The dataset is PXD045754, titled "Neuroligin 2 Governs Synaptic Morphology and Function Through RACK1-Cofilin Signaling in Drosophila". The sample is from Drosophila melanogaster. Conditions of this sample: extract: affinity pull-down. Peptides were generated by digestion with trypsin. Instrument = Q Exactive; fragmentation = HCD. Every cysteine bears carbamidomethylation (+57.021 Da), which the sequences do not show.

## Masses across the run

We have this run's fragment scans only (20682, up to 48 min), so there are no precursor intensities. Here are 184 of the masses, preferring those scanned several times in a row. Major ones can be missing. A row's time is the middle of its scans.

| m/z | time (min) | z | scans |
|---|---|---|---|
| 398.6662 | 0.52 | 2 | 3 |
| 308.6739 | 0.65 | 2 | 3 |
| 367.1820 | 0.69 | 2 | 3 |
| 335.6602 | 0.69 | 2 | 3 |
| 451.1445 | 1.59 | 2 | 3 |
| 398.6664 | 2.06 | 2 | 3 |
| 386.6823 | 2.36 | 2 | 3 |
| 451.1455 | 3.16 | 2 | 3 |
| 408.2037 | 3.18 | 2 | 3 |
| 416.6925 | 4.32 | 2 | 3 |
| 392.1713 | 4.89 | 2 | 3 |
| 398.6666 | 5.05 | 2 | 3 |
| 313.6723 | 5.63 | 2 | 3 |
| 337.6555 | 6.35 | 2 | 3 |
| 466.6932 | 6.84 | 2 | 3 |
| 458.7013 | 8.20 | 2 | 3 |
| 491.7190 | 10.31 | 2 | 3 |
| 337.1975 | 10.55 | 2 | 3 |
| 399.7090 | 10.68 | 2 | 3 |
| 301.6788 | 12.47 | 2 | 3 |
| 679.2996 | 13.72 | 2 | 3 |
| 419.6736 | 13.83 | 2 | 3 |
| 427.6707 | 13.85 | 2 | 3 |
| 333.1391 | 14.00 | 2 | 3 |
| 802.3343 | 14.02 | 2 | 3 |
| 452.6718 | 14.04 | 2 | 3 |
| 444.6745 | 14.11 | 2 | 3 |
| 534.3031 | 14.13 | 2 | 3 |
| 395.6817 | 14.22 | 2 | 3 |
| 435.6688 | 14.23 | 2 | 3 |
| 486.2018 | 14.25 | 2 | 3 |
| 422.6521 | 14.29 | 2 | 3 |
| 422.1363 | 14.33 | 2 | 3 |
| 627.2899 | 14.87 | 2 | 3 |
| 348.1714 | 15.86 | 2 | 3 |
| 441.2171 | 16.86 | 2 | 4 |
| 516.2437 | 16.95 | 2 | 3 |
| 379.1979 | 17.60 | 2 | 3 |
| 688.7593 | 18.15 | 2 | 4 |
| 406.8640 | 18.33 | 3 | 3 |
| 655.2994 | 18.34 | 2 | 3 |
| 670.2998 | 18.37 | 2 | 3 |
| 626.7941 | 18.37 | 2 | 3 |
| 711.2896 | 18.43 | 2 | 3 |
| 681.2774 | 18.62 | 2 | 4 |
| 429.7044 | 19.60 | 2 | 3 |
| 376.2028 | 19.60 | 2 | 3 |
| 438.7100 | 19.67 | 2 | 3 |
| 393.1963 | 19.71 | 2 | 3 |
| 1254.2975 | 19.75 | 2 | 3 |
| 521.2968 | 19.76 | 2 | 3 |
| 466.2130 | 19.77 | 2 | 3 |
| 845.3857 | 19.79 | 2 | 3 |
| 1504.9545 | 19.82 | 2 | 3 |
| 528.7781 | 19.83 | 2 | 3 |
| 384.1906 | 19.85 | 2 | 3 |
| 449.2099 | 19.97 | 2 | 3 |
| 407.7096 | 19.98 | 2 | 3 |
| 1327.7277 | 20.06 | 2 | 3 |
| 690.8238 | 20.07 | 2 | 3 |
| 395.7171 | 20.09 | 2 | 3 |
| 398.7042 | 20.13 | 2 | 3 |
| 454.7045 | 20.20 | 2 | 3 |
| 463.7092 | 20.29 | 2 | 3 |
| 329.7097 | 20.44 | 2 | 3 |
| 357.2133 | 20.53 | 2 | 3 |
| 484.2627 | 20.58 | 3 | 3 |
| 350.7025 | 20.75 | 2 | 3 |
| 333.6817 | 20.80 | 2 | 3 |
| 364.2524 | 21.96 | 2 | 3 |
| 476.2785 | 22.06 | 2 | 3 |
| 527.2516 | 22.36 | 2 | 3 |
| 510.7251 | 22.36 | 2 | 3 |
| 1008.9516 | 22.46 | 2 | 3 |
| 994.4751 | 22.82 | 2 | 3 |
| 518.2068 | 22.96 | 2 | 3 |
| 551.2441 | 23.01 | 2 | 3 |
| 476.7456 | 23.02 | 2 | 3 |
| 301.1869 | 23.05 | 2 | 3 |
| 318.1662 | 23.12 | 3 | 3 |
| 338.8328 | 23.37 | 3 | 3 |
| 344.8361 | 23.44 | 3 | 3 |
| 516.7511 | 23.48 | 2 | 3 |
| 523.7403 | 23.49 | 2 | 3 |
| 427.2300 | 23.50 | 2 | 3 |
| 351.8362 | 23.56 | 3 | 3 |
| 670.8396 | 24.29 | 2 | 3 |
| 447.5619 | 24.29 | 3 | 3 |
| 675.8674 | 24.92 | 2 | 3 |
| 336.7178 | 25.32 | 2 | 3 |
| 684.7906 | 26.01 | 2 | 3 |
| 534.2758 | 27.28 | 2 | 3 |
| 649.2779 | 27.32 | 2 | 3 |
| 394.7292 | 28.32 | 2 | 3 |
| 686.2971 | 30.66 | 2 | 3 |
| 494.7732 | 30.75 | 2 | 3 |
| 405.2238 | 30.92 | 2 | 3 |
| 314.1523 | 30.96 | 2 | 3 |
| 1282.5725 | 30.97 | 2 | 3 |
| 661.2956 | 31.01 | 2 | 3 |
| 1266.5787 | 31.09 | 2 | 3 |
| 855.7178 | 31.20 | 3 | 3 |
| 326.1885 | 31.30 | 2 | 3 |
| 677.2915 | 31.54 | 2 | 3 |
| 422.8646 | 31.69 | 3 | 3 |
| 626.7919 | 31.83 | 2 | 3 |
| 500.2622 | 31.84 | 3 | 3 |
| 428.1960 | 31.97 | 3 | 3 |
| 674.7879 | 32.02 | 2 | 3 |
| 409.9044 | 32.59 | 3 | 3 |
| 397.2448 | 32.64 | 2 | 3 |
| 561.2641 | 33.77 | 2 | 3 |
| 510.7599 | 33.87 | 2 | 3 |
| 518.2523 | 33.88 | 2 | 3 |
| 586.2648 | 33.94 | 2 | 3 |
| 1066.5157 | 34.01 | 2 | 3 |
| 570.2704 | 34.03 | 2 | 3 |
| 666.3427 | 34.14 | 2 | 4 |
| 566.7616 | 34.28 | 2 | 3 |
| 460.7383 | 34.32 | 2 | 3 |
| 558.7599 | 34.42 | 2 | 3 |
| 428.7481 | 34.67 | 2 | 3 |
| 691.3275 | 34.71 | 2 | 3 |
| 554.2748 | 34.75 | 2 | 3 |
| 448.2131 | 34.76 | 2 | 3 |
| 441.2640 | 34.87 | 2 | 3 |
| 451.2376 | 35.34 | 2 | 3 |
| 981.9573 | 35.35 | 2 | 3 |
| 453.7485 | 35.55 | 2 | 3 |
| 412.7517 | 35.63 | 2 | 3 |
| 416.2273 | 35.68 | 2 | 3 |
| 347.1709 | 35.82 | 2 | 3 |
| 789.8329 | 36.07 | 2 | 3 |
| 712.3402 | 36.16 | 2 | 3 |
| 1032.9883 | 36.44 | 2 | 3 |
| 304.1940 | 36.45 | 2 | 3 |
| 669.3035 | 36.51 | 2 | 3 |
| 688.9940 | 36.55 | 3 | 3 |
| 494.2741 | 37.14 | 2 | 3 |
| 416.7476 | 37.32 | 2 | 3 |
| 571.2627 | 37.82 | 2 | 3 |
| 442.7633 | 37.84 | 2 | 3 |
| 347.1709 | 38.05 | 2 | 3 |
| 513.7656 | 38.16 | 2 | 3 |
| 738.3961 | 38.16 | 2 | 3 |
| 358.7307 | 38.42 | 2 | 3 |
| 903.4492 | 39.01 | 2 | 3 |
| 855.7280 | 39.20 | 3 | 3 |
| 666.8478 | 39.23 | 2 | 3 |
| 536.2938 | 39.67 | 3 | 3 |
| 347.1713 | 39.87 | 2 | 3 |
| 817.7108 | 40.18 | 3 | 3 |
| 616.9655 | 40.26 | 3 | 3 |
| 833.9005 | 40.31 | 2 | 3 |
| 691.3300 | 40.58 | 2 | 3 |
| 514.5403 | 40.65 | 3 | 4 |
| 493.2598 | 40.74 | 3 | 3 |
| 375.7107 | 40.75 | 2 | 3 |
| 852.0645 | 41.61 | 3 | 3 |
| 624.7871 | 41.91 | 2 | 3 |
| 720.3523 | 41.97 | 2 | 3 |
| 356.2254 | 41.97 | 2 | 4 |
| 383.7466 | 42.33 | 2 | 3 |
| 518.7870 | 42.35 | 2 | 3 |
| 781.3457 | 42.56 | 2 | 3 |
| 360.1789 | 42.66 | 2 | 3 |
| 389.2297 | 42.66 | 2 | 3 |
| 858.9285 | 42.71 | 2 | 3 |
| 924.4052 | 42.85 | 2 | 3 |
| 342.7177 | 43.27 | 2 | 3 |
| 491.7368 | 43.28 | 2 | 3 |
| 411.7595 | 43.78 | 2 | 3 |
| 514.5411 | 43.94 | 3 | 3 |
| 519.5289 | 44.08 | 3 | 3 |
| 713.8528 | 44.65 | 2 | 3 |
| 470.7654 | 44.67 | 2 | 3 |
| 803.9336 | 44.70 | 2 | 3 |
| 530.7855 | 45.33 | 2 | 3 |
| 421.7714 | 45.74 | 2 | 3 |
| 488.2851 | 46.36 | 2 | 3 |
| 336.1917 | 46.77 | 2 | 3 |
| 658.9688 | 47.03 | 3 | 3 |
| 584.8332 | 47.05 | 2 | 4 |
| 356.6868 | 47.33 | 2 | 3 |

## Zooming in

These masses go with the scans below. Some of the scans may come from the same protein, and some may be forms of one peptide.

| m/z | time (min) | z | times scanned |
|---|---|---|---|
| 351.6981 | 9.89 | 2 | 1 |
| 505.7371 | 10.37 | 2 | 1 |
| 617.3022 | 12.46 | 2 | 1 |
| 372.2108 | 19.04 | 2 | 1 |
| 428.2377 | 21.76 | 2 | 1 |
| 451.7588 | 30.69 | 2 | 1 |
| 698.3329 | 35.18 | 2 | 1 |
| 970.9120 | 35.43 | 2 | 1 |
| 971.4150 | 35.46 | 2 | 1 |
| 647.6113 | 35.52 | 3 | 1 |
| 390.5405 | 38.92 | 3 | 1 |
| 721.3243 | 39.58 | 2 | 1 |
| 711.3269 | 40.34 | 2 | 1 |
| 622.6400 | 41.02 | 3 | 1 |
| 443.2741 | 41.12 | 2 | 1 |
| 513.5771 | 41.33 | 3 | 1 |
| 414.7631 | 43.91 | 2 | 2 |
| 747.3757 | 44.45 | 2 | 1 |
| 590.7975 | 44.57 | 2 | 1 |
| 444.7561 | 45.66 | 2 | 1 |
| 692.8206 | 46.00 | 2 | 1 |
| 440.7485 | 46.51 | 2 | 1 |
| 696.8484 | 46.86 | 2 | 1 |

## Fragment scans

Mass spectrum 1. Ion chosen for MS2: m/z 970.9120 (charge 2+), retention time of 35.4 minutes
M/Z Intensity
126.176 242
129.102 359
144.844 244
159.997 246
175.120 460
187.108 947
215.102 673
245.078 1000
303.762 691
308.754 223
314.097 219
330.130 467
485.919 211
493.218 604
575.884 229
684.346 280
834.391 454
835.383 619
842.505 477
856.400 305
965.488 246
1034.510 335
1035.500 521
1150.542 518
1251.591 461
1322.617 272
Rank 1: DVDECATDSINQVCTGR with an M+1 precursor, 85%; else other, 15%
Protein: RE68558p (CT7856, Q9V4B8)
Annotated peaks: y1+ 175.120, y4+ 493.218, y7+ 834.391, y9+ 1034.510, b2+ 215.102, b3+ 330.130, a2+ 187.108

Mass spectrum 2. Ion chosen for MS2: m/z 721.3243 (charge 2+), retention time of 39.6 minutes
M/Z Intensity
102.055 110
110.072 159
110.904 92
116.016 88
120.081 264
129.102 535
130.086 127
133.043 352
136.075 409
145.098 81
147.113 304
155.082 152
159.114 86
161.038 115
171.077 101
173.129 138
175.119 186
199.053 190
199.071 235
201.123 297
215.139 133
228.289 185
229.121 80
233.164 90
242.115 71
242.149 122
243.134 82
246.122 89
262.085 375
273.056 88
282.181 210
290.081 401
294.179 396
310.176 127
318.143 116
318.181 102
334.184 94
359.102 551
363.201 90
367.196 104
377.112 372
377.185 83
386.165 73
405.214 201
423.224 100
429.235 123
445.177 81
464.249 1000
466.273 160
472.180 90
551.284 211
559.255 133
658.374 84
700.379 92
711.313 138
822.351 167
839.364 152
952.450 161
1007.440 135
Rank 1: CESLLQCSPGYK, 99%
Protein: RE68558p (CT7856, Q9V4B8)
Annotated peaks: y1+ 147.113, y2+ 310.176, y3+ 367.196, y4+ 464.249, y5+ 551.284, y6+ 711.313, y7+ 839.364, y8+ 952.450, b2+ 290.081, b3+ 377.112, y1-H2O+ 129.102, y1-NH3+ 130.086, y7-NH3+ 822.351, b3-H2O+ 359.102, b4-H2O+ 472.180, a1+ 133.043, a2+ 262.085, internal-PG 155.082, internal-SL-CO 173.129, internal-SL 201.123, internal-SPG 242.115, internal-LQ 242.149, internal-PGY 318.143, Imm-E 102.055, Imm-Y 136.075

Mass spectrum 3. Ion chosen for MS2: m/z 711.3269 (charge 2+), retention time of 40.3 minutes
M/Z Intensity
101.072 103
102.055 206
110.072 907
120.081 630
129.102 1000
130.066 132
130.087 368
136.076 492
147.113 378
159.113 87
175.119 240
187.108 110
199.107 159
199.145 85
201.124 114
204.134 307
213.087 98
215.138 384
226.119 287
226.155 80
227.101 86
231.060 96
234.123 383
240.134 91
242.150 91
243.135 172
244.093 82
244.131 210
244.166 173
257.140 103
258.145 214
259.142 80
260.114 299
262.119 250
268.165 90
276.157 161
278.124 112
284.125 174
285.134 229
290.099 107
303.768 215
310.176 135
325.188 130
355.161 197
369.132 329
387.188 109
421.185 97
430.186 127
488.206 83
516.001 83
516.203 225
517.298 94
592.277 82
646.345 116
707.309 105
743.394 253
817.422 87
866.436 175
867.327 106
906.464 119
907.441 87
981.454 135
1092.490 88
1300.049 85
Rank 1: ACHFYPEGALEK, 99%
Protein: RE26342p (CG5958, Q8SYZ8)
Annotated peaks: y1+ 147.113, y2+ 276.157, y5+ 517.298, y6+ 646.345, y7+ 743.394, y8+ 906.464, b3+ 369.132, b4+ 516.203, y1-H2O+ 129.102, y1-NH3+ 130.087, y2-H2O+ 258.145, a4+ 488.206, internal-GAL 242.150, internal-PEG 284.125, internal-PEGA 355.161, Imm-E 102.055, Imm-H 110.072, Imm-F 120.081, Imm-Y 136.076

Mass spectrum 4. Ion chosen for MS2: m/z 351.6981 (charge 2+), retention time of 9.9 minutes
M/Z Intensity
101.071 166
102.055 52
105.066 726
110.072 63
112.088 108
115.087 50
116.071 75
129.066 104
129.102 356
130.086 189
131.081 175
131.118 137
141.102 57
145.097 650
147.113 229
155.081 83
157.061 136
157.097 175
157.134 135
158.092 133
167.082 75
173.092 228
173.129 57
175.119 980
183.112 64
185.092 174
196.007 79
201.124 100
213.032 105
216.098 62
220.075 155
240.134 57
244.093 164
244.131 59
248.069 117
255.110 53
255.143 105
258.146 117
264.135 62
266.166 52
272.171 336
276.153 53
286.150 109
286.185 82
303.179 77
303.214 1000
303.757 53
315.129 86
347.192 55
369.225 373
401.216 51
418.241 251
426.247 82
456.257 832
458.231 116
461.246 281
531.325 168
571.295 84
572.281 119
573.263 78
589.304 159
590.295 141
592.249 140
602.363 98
Rank 1: none found

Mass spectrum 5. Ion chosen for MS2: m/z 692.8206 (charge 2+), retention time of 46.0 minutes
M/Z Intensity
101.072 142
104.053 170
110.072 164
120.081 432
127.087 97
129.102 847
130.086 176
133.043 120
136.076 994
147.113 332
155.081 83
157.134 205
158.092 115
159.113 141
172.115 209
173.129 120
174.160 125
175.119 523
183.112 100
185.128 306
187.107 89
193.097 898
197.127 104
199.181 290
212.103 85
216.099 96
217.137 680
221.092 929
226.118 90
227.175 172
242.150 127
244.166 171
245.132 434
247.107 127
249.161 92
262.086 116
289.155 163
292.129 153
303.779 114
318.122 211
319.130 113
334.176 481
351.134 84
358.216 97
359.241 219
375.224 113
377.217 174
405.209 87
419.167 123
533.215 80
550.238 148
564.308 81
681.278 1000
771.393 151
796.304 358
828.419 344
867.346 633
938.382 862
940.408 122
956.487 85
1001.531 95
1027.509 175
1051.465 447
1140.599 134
Rank 1: GYILAADMNTCR, 99%
Protein: RE68558p (CT7856, Q9V4B8)
Annotated peaks: y1+ 175.119, y4+ 550.238, y5+ 681.278, y6+ 796.304, y7+ 867.346, y8+ 938.382, y9+ 1051.465, b2+ 221.092, b3+ 334.176, y1-NH3+ 158.092, y2-NH3+ 318.122, y3-NH3+ 419.167, y4-NH3+ 533.215, a2+ 193.097, internal-LA-CO 157.134, internal-LA 185.128, internal-IL-CO 199.181, internal-NT 216.099, internal-IL 227.175, internal-TC 262.086, Imm-M 104.053, Imm-C(cam) 133.043, Imm-Y 136.076

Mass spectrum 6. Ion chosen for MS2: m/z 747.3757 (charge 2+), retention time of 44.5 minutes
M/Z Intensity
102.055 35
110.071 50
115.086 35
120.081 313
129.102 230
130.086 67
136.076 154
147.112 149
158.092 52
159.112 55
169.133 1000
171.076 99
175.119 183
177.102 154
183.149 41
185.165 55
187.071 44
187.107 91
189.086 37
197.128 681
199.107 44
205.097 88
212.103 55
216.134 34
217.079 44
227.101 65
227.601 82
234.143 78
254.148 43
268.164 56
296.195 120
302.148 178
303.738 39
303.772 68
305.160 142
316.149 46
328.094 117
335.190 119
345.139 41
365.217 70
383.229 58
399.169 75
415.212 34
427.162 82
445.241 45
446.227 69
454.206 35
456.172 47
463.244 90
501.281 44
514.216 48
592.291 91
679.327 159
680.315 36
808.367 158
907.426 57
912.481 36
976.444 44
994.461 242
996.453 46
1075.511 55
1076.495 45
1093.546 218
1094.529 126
Rank 1: GFPVVSVESEQTSK, 99%
Protein: Puromycin-sensitive aminopeptidase (Psa-RC, E8NH92)
Annotated peaks: y1+ 147.112, y2+ 234.143, y3+ 335.190, y4+ 463.244, y5+ 592.291, y6+ 679.327, y7+ 808.367, y8+ 907.426, y9+ 994.461, y10+ 1093.546, b2+ 205.097, b3+ 302.148, y1-H2O+ 129.102, y1-NH3+ 130.086, y2-H2O+ 216.134, y4-H2O+ 445.241, y4-NH3+ 446.227, y9-H2O+ 976.444, y10-H2O+ 1075.511, y10-NH3+ 1076.495, a2+ 177.102, internal-PVV 296.195, internal-SVE 316.149, internal-SEQ 345.139, internal-PVVS 383.229, Imm-E 102.055, Imm-F 120.081

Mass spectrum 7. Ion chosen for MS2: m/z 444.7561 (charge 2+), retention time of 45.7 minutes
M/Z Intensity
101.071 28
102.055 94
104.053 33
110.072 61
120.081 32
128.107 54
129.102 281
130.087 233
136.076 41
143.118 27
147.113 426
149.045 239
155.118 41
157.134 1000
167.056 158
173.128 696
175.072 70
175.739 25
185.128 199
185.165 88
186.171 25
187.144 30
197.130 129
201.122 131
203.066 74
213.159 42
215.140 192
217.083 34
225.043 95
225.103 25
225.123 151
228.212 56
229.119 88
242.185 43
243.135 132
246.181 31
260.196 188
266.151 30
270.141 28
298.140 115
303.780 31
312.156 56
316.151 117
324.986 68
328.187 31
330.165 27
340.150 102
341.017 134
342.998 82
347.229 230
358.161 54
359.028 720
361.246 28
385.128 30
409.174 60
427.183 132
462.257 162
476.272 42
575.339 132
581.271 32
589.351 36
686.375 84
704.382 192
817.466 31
Rank 1: ALELDSLK, 99%
Protein: Puromycin-sensitive aminopeptidase (Psa-RC, E8NH92)
Annotated peaks: y1+ 147.113, y2+ 260.196, y3+ 347.229, y4+ 462.257, y5+ 575.339, y6+ 704.382, y7+ 817.466, b2+ 185.128, y1-H2O+ 129.102, y1-NH3+ 130.087, y2-H2O+ 242.185, y6-H2O+ 686.375, a2+ 157.134, internal-LDS-H2O 298.140, internal-LDS 316.151, internal-ELD-H2O 340.150, internal-ELD 358.161, Imm-E 102.055

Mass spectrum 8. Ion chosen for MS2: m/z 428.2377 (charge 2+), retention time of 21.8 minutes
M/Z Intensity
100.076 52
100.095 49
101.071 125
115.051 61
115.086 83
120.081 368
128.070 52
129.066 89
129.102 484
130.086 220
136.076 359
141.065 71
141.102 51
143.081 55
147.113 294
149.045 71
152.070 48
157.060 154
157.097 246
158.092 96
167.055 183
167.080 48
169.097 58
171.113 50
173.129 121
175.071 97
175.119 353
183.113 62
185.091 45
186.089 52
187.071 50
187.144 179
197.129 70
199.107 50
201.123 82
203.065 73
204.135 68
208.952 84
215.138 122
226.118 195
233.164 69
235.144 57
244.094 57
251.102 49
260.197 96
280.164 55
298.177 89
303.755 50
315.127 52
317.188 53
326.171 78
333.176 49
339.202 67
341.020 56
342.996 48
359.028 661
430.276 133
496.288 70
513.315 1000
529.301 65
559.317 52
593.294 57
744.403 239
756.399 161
Rank 1: VGADPQLR, 50%; else other, 50%
Protein: Single-stranded DNA-binding protein, mitochondrial (mtSSB, P54622), if the peptide is right
Annotated peaks: y1+ 175.119, y4+ 513.315, y7+ 756.399, b2+ 157.097, y1-NH3+ 158.092, y4-NH3+ 496.288, a2+ 129.102, internal-GAD 244.094, internal-PQL 339.202, Imm-Q 101.071

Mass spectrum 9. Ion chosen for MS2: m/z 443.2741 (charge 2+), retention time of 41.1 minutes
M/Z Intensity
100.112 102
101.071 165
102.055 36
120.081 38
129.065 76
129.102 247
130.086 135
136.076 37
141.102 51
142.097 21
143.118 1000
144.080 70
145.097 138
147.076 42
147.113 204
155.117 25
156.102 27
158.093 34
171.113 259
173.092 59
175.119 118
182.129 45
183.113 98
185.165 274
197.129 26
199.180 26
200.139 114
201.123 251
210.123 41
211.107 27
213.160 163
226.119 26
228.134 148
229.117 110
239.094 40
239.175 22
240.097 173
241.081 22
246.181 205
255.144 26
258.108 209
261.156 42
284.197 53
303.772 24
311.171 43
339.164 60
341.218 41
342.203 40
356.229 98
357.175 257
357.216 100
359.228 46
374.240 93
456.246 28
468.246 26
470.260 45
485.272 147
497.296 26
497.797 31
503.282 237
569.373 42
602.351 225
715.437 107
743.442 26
Rank 1: GLLVEQVK, 99%
Protein: RE26342p (CG5958, Q8SYZ8)
Annotated peaks: y1+ 147.113, y2+ 246.181, y3+ 374.240, y4+ 503.282, y5+ 602.351, y6+ 715.437, b2+ 171.113, b3+ 284.197, y1-H2O+ 129.102, y1-NH3+ 130.086, y3-H2O+ 356.229, y3-NH3+ 357.216, y4-H2O+ 485.272, a2+ 143.118, internal-LV-CO 185.165, internal-QV-CO 200.139, internal-VE-CO 201.123, internal-VE-H2O 211.107, internal-LV 213.160, internal-QV 228.134, internal-VE 229.117, internal-EQ-H2O 240.097, internal-EQ 258.108, internal-VEQ-H2O 339.164, internal-LVE 342.203, internal-VEQ 357.175, internal-VEQV 456.246, internal-LVEQ 470.260, Imm-Q 101.071, Imm-E 102.055

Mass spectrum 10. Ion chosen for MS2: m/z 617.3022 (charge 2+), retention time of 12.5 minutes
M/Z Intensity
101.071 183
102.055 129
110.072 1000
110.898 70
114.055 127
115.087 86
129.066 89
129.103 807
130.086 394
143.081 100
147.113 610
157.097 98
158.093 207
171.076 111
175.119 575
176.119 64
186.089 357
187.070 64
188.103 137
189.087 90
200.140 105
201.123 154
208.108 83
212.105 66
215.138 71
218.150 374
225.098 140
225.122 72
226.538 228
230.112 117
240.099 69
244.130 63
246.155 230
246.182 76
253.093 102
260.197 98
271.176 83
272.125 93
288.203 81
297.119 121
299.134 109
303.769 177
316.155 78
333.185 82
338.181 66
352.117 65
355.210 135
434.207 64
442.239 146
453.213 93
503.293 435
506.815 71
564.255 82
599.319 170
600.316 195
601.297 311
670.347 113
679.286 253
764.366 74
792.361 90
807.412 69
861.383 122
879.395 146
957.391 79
Rank 1: (+42.01)-AGQQHDISHAK, 99%
Protein: Mitochondrial 2-oxodicarboxylate carrier (Dmel\CG5254, Q9V3T2)
Annotated peaks: y1+ 147.113, y2+ 218.150, y3+ 355.210, y4+ 442.239, y6+ 670.347, y7+ 807.412, b1+ 114.055, b2+ 171.076, b3+ 299.134, b5+ 564.255, b6+ 679.286, b7+ 792.361, b8+ 879.395, y1-H2O+ 129.103, y1-NH3+ 130.086, y2-H2O+ 200.140, y2-NH3+ 201.123, y3-NH3+ 338.181, b8-H2O+ 861.383, a2+ 143.081, a7+ 764.366, internal-HDIS 453.213, Imm-Q 101.071, Imm-H 110.072

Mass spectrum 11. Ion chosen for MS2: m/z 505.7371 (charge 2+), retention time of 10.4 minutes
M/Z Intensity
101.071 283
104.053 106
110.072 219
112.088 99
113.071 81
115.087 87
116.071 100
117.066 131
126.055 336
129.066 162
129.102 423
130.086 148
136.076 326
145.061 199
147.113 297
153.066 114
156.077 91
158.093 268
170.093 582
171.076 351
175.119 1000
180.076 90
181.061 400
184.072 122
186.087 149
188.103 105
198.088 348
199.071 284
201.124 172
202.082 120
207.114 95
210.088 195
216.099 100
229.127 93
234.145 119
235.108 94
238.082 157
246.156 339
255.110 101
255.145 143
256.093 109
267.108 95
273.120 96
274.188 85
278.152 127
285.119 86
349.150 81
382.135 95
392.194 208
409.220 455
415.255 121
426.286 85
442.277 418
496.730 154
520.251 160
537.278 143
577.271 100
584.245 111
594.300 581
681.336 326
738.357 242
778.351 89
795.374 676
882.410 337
Rank 1: QSGGSGQYAR, 99%
Protein: Elongation factor G, mitochondrial (mEFG1, Q9VM33)
Annotated peaks: y1+ 175.119, y2+ 246.156, y3+ 409.220, y4+ 537.278, y5+ 594.300, y6+ 681.336, y7+ 738.357, y8+ 795.374, y9+ 882.410, b2+ 216.099, b3+ 273.120, y1-NH3+ 158.093, y2-NH3+ 229.127, y3-NH3+ 392.194, y4-NH3+ 520.251, y5-NH3+ 577.271, y8-NH3+ 778.351, b2-H2O+ 198.088, b2-NH3+ 199.071, b3-H2O+ 255.110, b3-NH3+ 256.093, b7-H2O+ 584.245, a1+ 101.071, a2+ 188.103, p-H2O++ 496.730, internal-SG-CO 117.066, internal-SG 145.061, internal-SGG-H2O 184.072, internal-GQ 186.087, internal-SGG 202.082, internal-YA-CO 207.114, internal-YA 235.108, internal-GQY 349.150, Imm-R-NH3 112.088, Imm-Y 136.076

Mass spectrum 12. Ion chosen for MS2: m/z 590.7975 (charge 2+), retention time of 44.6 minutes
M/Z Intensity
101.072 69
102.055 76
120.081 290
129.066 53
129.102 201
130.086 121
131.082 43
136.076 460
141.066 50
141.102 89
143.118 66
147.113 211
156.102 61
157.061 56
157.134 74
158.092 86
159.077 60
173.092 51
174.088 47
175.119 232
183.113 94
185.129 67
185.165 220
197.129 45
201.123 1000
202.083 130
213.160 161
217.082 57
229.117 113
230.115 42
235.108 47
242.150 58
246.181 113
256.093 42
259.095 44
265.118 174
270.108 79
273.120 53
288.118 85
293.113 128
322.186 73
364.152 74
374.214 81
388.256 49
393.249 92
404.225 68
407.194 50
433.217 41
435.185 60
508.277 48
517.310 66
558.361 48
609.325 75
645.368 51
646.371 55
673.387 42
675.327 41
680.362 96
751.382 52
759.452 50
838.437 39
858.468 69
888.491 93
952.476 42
Rank 1: DLNSAATDFVK, 99%
Protein: Uncharacterized Golgi apparatus membrane protein-like protein CG5021 (CG5021, Q8IQC1)
Annotated peaks: y1+ 147.113, y2+ 246.181, y3+ 393.249, y4+ 508.277, y5+ 609.325, y6+ 680.362, y8+ 838.437, y9+ 952.476, b2+ 229.117, y1-H2O+ 129.102, y1-NH3+ 130.086, a2+ 201.123, internal-SAA 230.115, internal-ATD-H2O 270.108, internal-NSA 273.120, internal-ATD 288.118, internal-TDF 364.152, internal-ATDF 435.185, Imm-F 120.081

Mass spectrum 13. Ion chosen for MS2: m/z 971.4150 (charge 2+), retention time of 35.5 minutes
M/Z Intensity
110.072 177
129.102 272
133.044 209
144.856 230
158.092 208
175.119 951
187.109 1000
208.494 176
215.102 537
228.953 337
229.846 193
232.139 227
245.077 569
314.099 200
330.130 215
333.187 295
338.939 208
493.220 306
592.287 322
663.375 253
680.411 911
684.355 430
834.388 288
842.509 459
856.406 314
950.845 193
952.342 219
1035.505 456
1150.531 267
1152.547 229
Rank 1: DVDECATDSINQVCTGR with an M+2 precursor, 95%
Protein: RE68558p (CT7856, Q9V4B8)
Annotated peaks: y1+ 175.119, y2+ 232.139, y3+ 333.187, y4+ 493.220, y5+ 592.287, y7+ 834.388, b2+ 215.102, b3+ 330.130, y1-NH3+ 158.092, a2+ 187.109, internal-DE 245.077, Imm-C(cam) 133.044

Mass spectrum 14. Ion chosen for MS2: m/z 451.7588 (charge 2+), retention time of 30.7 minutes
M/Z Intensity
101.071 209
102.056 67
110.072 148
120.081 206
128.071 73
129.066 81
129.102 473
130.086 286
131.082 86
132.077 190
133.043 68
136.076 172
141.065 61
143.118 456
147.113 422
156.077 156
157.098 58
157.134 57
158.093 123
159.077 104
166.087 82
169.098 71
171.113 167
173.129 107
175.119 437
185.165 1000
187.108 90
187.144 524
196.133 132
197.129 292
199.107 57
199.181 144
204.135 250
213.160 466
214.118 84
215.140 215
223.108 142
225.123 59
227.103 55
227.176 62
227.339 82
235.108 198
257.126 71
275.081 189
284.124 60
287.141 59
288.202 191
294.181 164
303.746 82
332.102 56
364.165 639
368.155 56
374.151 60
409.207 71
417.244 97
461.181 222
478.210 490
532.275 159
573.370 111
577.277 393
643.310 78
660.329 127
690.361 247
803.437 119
Rank 1: VLIVNCGK, 99%
Protein: RE26342p (CG5958, Q8SYZ8)
Annotated peaks: y1+ 147.113, y2+ 204.135, y3+ 364.165, y4+ 478.210, y5+ 577.277, y6+ 690.361, b2+ 213.160, y1-H2O+ 129.102, y1-NH3+ 130.086, y2-NH3+ 187.108, y4-NH3+ 461.181, a2+ 185.165, internal-NCG 332.102, internal-VNC 374.151, Imm-C(cam) 133.043

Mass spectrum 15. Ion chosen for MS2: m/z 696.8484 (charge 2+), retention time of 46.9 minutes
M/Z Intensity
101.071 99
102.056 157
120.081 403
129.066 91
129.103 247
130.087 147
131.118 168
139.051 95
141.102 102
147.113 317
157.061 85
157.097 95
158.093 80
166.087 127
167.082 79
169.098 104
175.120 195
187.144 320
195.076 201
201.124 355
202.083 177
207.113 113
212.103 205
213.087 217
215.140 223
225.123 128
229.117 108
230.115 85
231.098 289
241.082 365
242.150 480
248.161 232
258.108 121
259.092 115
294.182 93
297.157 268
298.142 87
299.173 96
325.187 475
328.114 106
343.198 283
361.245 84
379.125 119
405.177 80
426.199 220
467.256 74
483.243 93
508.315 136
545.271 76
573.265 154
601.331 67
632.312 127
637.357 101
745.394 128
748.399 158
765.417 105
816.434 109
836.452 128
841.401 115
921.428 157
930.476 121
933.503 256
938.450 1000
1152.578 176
Rank 1: DLSFNALQQSNR, 90%
Protein: Methionine--tRNA ligase, cytoplasmic (MetRS, A1ZBE9)
Annotated peaks: y1+ 175.120, y5+ 632.312, y6+ 745.394, y7+ 816.434, y8+ 930.476, b2+ 229.117, y1-NH3+ 158.093, b3-H2O+ 298.142, a2+ 201.124, Imm-Q 101.071, Imm-F 120.081
Probably mixed in: EESNPAQEFLTK (2+, m/z 696.84): y1+ 147.113, y2+ 248.161, b2+ 259.092, y3+ 361.245, y4+ 508.315, y5+ 637.357, y6+ 765.417, y7+ 836.452, y8+ 933.503

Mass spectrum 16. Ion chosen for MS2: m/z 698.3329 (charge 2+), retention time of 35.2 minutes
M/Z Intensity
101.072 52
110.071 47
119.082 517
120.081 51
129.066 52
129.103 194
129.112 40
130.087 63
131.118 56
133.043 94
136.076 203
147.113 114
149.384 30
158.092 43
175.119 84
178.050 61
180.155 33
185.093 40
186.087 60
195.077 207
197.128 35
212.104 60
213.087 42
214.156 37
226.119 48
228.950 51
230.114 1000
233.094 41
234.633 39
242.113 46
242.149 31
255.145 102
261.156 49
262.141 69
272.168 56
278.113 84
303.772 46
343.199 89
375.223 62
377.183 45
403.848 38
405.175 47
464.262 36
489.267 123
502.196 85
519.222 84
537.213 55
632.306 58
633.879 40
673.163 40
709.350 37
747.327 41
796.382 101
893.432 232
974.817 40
Rank 1: TQICPSGYNLDK, 99%
Protein: RE68558p (CT7856, Q9V4B8)
Annotated peaks: y1+ 147.113, y2+ 262.141, y3+ 375.223, y4+ 489.267, y6+ 709.350, y7+ 796.382, y8+ 893.432, b2+ 230.114, b3+ 343.199, y1-H2O+ 129.103, y1-NH3+ 130.087, b2-H2O+ 212.104, b2-NH3+ 213.087, internal-PS 185.093, internal-QI-CO 214.156, internal-PSG 242.113, internal-QI 242.149, internal-YN 278.113, internal-PSGY 405.175, internal-PSGYN 519.222, internal-PSGYNL 632.306, Imm-Q 101.072, Imm-C(cam) 133.043, Imm-Y 136.076

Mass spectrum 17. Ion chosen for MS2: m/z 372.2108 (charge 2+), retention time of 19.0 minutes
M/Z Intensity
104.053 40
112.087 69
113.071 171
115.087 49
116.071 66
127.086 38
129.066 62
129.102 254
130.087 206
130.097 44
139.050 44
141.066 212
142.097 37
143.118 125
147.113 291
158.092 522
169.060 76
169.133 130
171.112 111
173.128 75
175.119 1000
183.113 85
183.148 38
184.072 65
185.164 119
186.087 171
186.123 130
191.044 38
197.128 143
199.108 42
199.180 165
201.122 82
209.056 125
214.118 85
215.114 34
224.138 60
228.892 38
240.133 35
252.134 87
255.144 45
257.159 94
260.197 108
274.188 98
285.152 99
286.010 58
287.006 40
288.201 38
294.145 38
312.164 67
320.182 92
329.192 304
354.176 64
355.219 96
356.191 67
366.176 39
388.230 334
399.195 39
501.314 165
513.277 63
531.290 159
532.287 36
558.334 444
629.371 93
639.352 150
Rank 1: NAGINVR, 99%
Protein: T-complex protein 1 subunit delta (CCT4, Q9VK69)
Annotated peaks: y1+ 175.119, y2+ 274.188, y3+ 388.230, y4+ 501.314, y5+ 558.334, y6+ 629.371, b2+ 186.087, b4+ 356.191, y2-NH3+ 257.159, b2-NH3+ 169.060, a2+ 158.092, a3+ 215.114, Imm-R-NH3 112.087

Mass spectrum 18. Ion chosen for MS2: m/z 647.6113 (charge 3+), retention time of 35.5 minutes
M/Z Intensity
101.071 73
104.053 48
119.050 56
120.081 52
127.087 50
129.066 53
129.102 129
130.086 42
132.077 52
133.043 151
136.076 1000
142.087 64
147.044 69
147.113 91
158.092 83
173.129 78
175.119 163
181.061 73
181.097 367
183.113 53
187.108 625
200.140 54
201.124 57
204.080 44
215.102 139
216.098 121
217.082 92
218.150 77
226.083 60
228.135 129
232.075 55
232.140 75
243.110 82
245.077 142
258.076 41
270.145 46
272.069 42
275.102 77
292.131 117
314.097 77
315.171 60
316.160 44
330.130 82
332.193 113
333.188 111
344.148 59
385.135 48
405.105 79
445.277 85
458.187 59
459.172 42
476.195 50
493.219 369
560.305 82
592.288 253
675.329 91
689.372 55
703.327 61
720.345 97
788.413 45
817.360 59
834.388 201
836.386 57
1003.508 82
Rank 1: DVDECATDSINQVCTGR with an M+1 precursor, 99%
Protein: RE68558p (CT7856, Q9V4B8)
Annotated peaks: y1+ 175.119, y2+ 232.140, y3+ 333.188, y4+ 493.219, y5+ 592.288, y6+ 720.345, y7+ 834.388, b2+ 215.102, b3+ 330.130, b4+ 459.172, y1-NH3+ 158.092, y3-NH3+ 316.160, y4-NH3+ 476.195, y7-NH3+ 817.360, a2+ 187.108, internal-VDE 344.148, internal-DEC 405.105, Imm-Q 101.071, Imm-C(cam) 133.043

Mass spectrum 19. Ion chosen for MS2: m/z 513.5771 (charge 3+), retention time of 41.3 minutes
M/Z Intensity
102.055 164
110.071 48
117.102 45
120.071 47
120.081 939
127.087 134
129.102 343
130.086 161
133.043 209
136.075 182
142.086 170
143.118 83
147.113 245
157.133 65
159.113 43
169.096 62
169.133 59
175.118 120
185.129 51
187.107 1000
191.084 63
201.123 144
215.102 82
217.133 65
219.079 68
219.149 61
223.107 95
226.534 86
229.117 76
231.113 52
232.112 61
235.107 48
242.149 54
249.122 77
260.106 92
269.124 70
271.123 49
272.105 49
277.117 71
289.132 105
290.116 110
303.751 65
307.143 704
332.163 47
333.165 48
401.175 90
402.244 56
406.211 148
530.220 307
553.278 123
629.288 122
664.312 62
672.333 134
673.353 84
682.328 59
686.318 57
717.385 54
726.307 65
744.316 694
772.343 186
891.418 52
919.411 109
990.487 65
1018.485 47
Rank 1: DVEREDIEFVCK, 99%
Protein: T-complex protein 1 subunit delta (CCT4, Q9VK69)
Annotated peaks: y1+ 147.113, y2+ 307.143, y3+ 406.211, y4+ 553.278, y5+ 682.328, b2+ 215.102, b5+ 629.288, b6+ 744.316, y1-H2O+ 129.102, y1-NH3+ 130.086, y2-H2O+ 289.132, y2-NH3+ 290.116, y5-H2O+ 664.312, b6-H2O+ 726.307, a2+ 187.107, internal-VE-CO 201.123, internal-VE 229.117, internal-VC-CO 232.112, internal-EF-CO 249.122, internal-VC 260.106, internal-EF 277.117, internal-RED 401.175, internal-ERED 530.220, Imm-E 102.055, Imm-F 120.081, Imm-C(cam) 133.043

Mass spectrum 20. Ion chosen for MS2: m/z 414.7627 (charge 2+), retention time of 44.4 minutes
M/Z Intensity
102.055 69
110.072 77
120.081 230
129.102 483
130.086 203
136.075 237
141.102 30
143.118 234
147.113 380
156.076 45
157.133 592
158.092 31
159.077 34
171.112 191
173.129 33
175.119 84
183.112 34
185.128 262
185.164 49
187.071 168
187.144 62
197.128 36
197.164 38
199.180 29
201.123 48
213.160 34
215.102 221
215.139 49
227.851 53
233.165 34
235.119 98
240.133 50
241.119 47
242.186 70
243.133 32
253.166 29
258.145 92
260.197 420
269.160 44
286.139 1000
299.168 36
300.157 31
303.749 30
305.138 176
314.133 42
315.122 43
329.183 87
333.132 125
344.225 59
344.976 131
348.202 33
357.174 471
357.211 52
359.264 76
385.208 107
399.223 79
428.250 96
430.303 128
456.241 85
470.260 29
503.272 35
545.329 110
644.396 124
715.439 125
Rank 1: IAVDAVLK, 99%
Protein: T-complex protein 1 subunit delta (CCT4, Q9VK69)
Annotated peaks: y1+ 147.113, y2+ 260.197, y3+ 359.264, y4+ 430.303, y5+ 545.329, y6+ 644.396, y7+ 715.439, b2+ 185.128, b4+ 399.223, b5+ 470.260, y1-H2O+ 129.102, y1-NH3+ 130.086, y2-H2O+ 242.186, a2+ 157.133, internal-AVD 286.139, internal-AVDA 357.174, internal-VDAV 385.208

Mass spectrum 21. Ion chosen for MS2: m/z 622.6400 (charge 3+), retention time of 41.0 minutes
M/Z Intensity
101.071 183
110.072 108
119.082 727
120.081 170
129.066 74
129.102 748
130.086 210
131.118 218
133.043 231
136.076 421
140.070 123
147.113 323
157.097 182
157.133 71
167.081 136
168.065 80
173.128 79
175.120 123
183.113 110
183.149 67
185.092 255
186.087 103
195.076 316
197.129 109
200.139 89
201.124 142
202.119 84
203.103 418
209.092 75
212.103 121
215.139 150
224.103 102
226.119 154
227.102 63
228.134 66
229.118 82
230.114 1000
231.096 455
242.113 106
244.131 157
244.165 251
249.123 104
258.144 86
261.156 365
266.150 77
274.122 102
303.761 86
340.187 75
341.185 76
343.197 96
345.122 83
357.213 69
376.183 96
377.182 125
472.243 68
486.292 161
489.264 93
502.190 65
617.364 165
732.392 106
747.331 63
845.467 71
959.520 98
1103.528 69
Against scan 16, this peptide measures about 470.25 Da heavier. The peaks in common include that scan's b2+, b3+ and y1+. Shifted by that mass: that scan's y2+ to 732.392 (y6+ here), y3+ to 845.467 (y7+ here), y4+ to 959.520 (y8+ here).
Rank 1: TQICPSGYNLDKLDNK, 99%
Protein: RE68558p (CT7856, Q9V4B8)
Annotated peaks: y1+ 147.113, y2+ 261.156, y3+ 376.183, y4+ 489.264, y5+ 617.364, y6+ 732.392, y7+ 845.467, y8+ 959.520, b2+ 230.114, b3+ 343.197, y1-H2O+ 129.102, y1-NH3+ 130.086, y2-NH3+ 244.131, y4-NH3+ 472.243, b2-H2O+ 212.103, a2+ 202.119, internal-PSG-H2O 224.103, internal-PSG 242.113, internal-CPS 345.122, internal-LDK 357.213, Imm-Q 101.071, Imm-C(cam) 133.043, Imm-Y 136.076

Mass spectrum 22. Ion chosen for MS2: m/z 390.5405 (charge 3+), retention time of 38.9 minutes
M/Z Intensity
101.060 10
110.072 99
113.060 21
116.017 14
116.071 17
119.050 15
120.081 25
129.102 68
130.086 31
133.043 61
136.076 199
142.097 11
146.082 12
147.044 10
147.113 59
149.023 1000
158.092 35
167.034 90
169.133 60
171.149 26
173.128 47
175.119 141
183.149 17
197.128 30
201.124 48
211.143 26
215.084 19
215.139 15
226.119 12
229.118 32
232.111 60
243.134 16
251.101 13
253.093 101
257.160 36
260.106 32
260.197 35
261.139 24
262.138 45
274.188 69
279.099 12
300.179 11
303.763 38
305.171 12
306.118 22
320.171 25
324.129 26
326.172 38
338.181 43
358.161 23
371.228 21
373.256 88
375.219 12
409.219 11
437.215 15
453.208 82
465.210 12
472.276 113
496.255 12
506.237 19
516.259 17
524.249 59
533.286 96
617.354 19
Rank 1: SIHDAICVVR, 50%; else SLHDALCVVR, 50%
Mass alone cannot separate the I and L versions.
Protein: T-complex protein 1 subunit delta (CCT4, Q9VK69)
Annotated peaks (best match): y1+ 175.119, y2+ 274.188, y3+ 373.256, y4+ 533.286, b2+ 201.124, b3+ 338.181, b4+ 453.208, b5+ 524.249, y1-NH3+ 158.092, y2-NH3+ 257.160, y4-NH3+ 516.259, b3-H2O+ 320.171, b5-H2O+ 506.237, a2+ 173.128, a5+ 496.255, internal-HDA 324.129, internal-IHDA 437.215, Imm-H 110.072, Imm-C(cam) 133.043

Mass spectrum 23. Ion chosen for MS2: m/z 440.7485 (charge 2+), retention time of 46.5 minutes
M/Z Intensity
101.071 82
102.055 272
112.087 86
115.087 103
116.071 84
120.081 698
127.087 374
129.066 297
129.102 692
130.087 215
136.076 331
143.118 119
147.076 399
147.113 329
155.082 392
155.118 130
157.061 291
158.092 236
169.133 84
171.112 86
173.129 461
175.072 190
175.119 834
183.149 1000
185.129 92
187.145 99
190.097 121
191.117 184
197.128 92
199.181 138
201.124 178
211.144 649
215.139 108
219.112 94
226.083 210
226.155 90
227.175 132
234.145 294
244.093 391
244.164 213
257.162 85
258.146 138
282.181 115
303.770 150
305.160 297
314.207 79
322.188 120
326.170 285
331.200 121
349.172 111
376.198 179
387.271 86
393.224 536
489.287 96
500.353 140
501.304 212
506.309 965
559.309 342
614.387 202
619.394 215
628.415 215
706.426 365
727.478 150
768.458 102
Rank 1: SSSIIAFR, 99%
Protein: Carnitine O-octanoyltransferase, isoform A (CROT, Q9VB02)
Annotated peaks: y1+ 175.119, y2+ 322.188, y3+ 393.224, y4+ 506.309, y5+ 619.394, y6+ 706.426, b2+ 175.072, b6+ 559.309, y1-NH3+ 158.092, y2-NH3+ 305.160, y3-NH3+ 376.198, y4-NH3+ 489.287, b2-H2O+ 157.061, b3-H2O+ 244.093, a2+ 147.076, internal-SII 314.207, Imm-R-NH3 112.087, Imm-F 120.081

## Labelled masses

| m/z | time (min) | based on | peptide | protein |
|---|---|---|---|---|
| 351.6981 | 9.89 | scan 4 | unlabelled | - |
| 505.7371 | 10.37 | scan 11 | QSGGSGQYAR | mEFG1 |
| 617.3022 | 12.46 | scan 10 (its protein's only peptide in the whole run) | (+42.01)-AGQQHDISHAK | Mitochondrial 2-oxodicarboxylate carrier (Q9V3T2) (rests on one peptide) |
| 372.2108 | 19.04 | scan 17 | NAGINVR | CCT4 |
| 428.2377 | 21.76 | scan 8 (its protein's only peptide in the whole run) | VGADPQLR (uncertain) | mtSSB, if the peptide is right (rests on one peptide) |
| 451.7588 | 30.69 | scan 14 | VLIVNCGK | RE26342p (Q8SYZ8) |
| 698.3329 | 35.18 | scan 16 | TQICPSGYNLDK | RE68558p (Q9V4B8) |
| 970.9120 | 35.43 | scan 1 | DVDECATDSINQVCTGR with an M+1 precursor | RE68558p (Q9V4B8) |
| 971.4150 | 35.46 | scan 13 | DVDECATDSINQVCTGR with an M+2 precursor | RE68558p (Q9V4B8) |
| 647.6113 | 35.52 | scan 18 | DVDECATDSINQVCTGR with an M+1 precursor | RE68558p (Q9V4B8) |
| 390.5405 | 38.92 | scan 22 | SIHDAICVVR (I or L uncertain) | CCT4 |
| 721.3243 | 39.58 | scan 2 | CESLLQCSPGYK | RE68558p (Q9V4B8) |
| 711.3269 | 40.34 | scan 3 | ACHFYPEGALEK | RE26342p (Q8SYZ8) |
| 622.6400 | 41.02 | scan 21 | TQICPSGYNLDKLDNK | RE68558p (Q9V4B8) |
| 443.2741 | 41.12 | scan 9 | GLLVEQVK | RE26342p (Q8SYZ8) |
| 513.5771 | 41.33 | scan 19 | DVEREDIEFVCK | CCT4 |
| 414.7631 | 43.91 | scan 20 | IAVDAVLK | CCT4 |
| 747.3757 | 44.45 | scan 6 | GFPVVSVESEQTSK | Psa-RC |
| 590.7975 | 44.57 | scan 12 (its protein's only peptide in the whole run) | DLNSAATDFVK | CG5021 (rests on one peptide) |
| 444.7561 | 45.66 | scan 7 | ALELDSLK | Psa-RC |
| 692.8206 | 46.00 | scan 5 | GYILAADMNTCR | RE68558p (Q9V4B8) |
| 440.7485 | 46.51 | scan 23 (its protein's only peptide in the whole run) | SSSIIAFR | CROT (rests on one peptide) |
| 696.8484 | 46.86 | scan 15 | DLSFNALQQSNR | MetRS |

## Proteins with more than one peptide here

- Scans 1, 2, 5, 13, 16, 18 and 21: 5 peptides of RE68558p (CT7856, Q9V4B8). These scans cover residues 233-248, 544-555 and 729-757 of its 917 residues.
- Scans 3, 9 and 14: 3 peptides of RE26342p (CG5958, Q8SYZ8). These scans cover residues 69-80, 97-104 and 126-133 of its 294 residues.
- Scans 6 and 7: 2 peptides of Puromycin-sensitive aminopeptidase (Psa-RC, E8NH92). These scans cover residues 570-577 and 665-678 of its 1075 residues.
- Scans 17, 19, 20 and 22: 4 peptides of T-complex protein 1 subunit delta (CCT4, Q9VK69). These scans cover residues 179-186, 321-332, 397-406 and 483-489 of its 533 residues.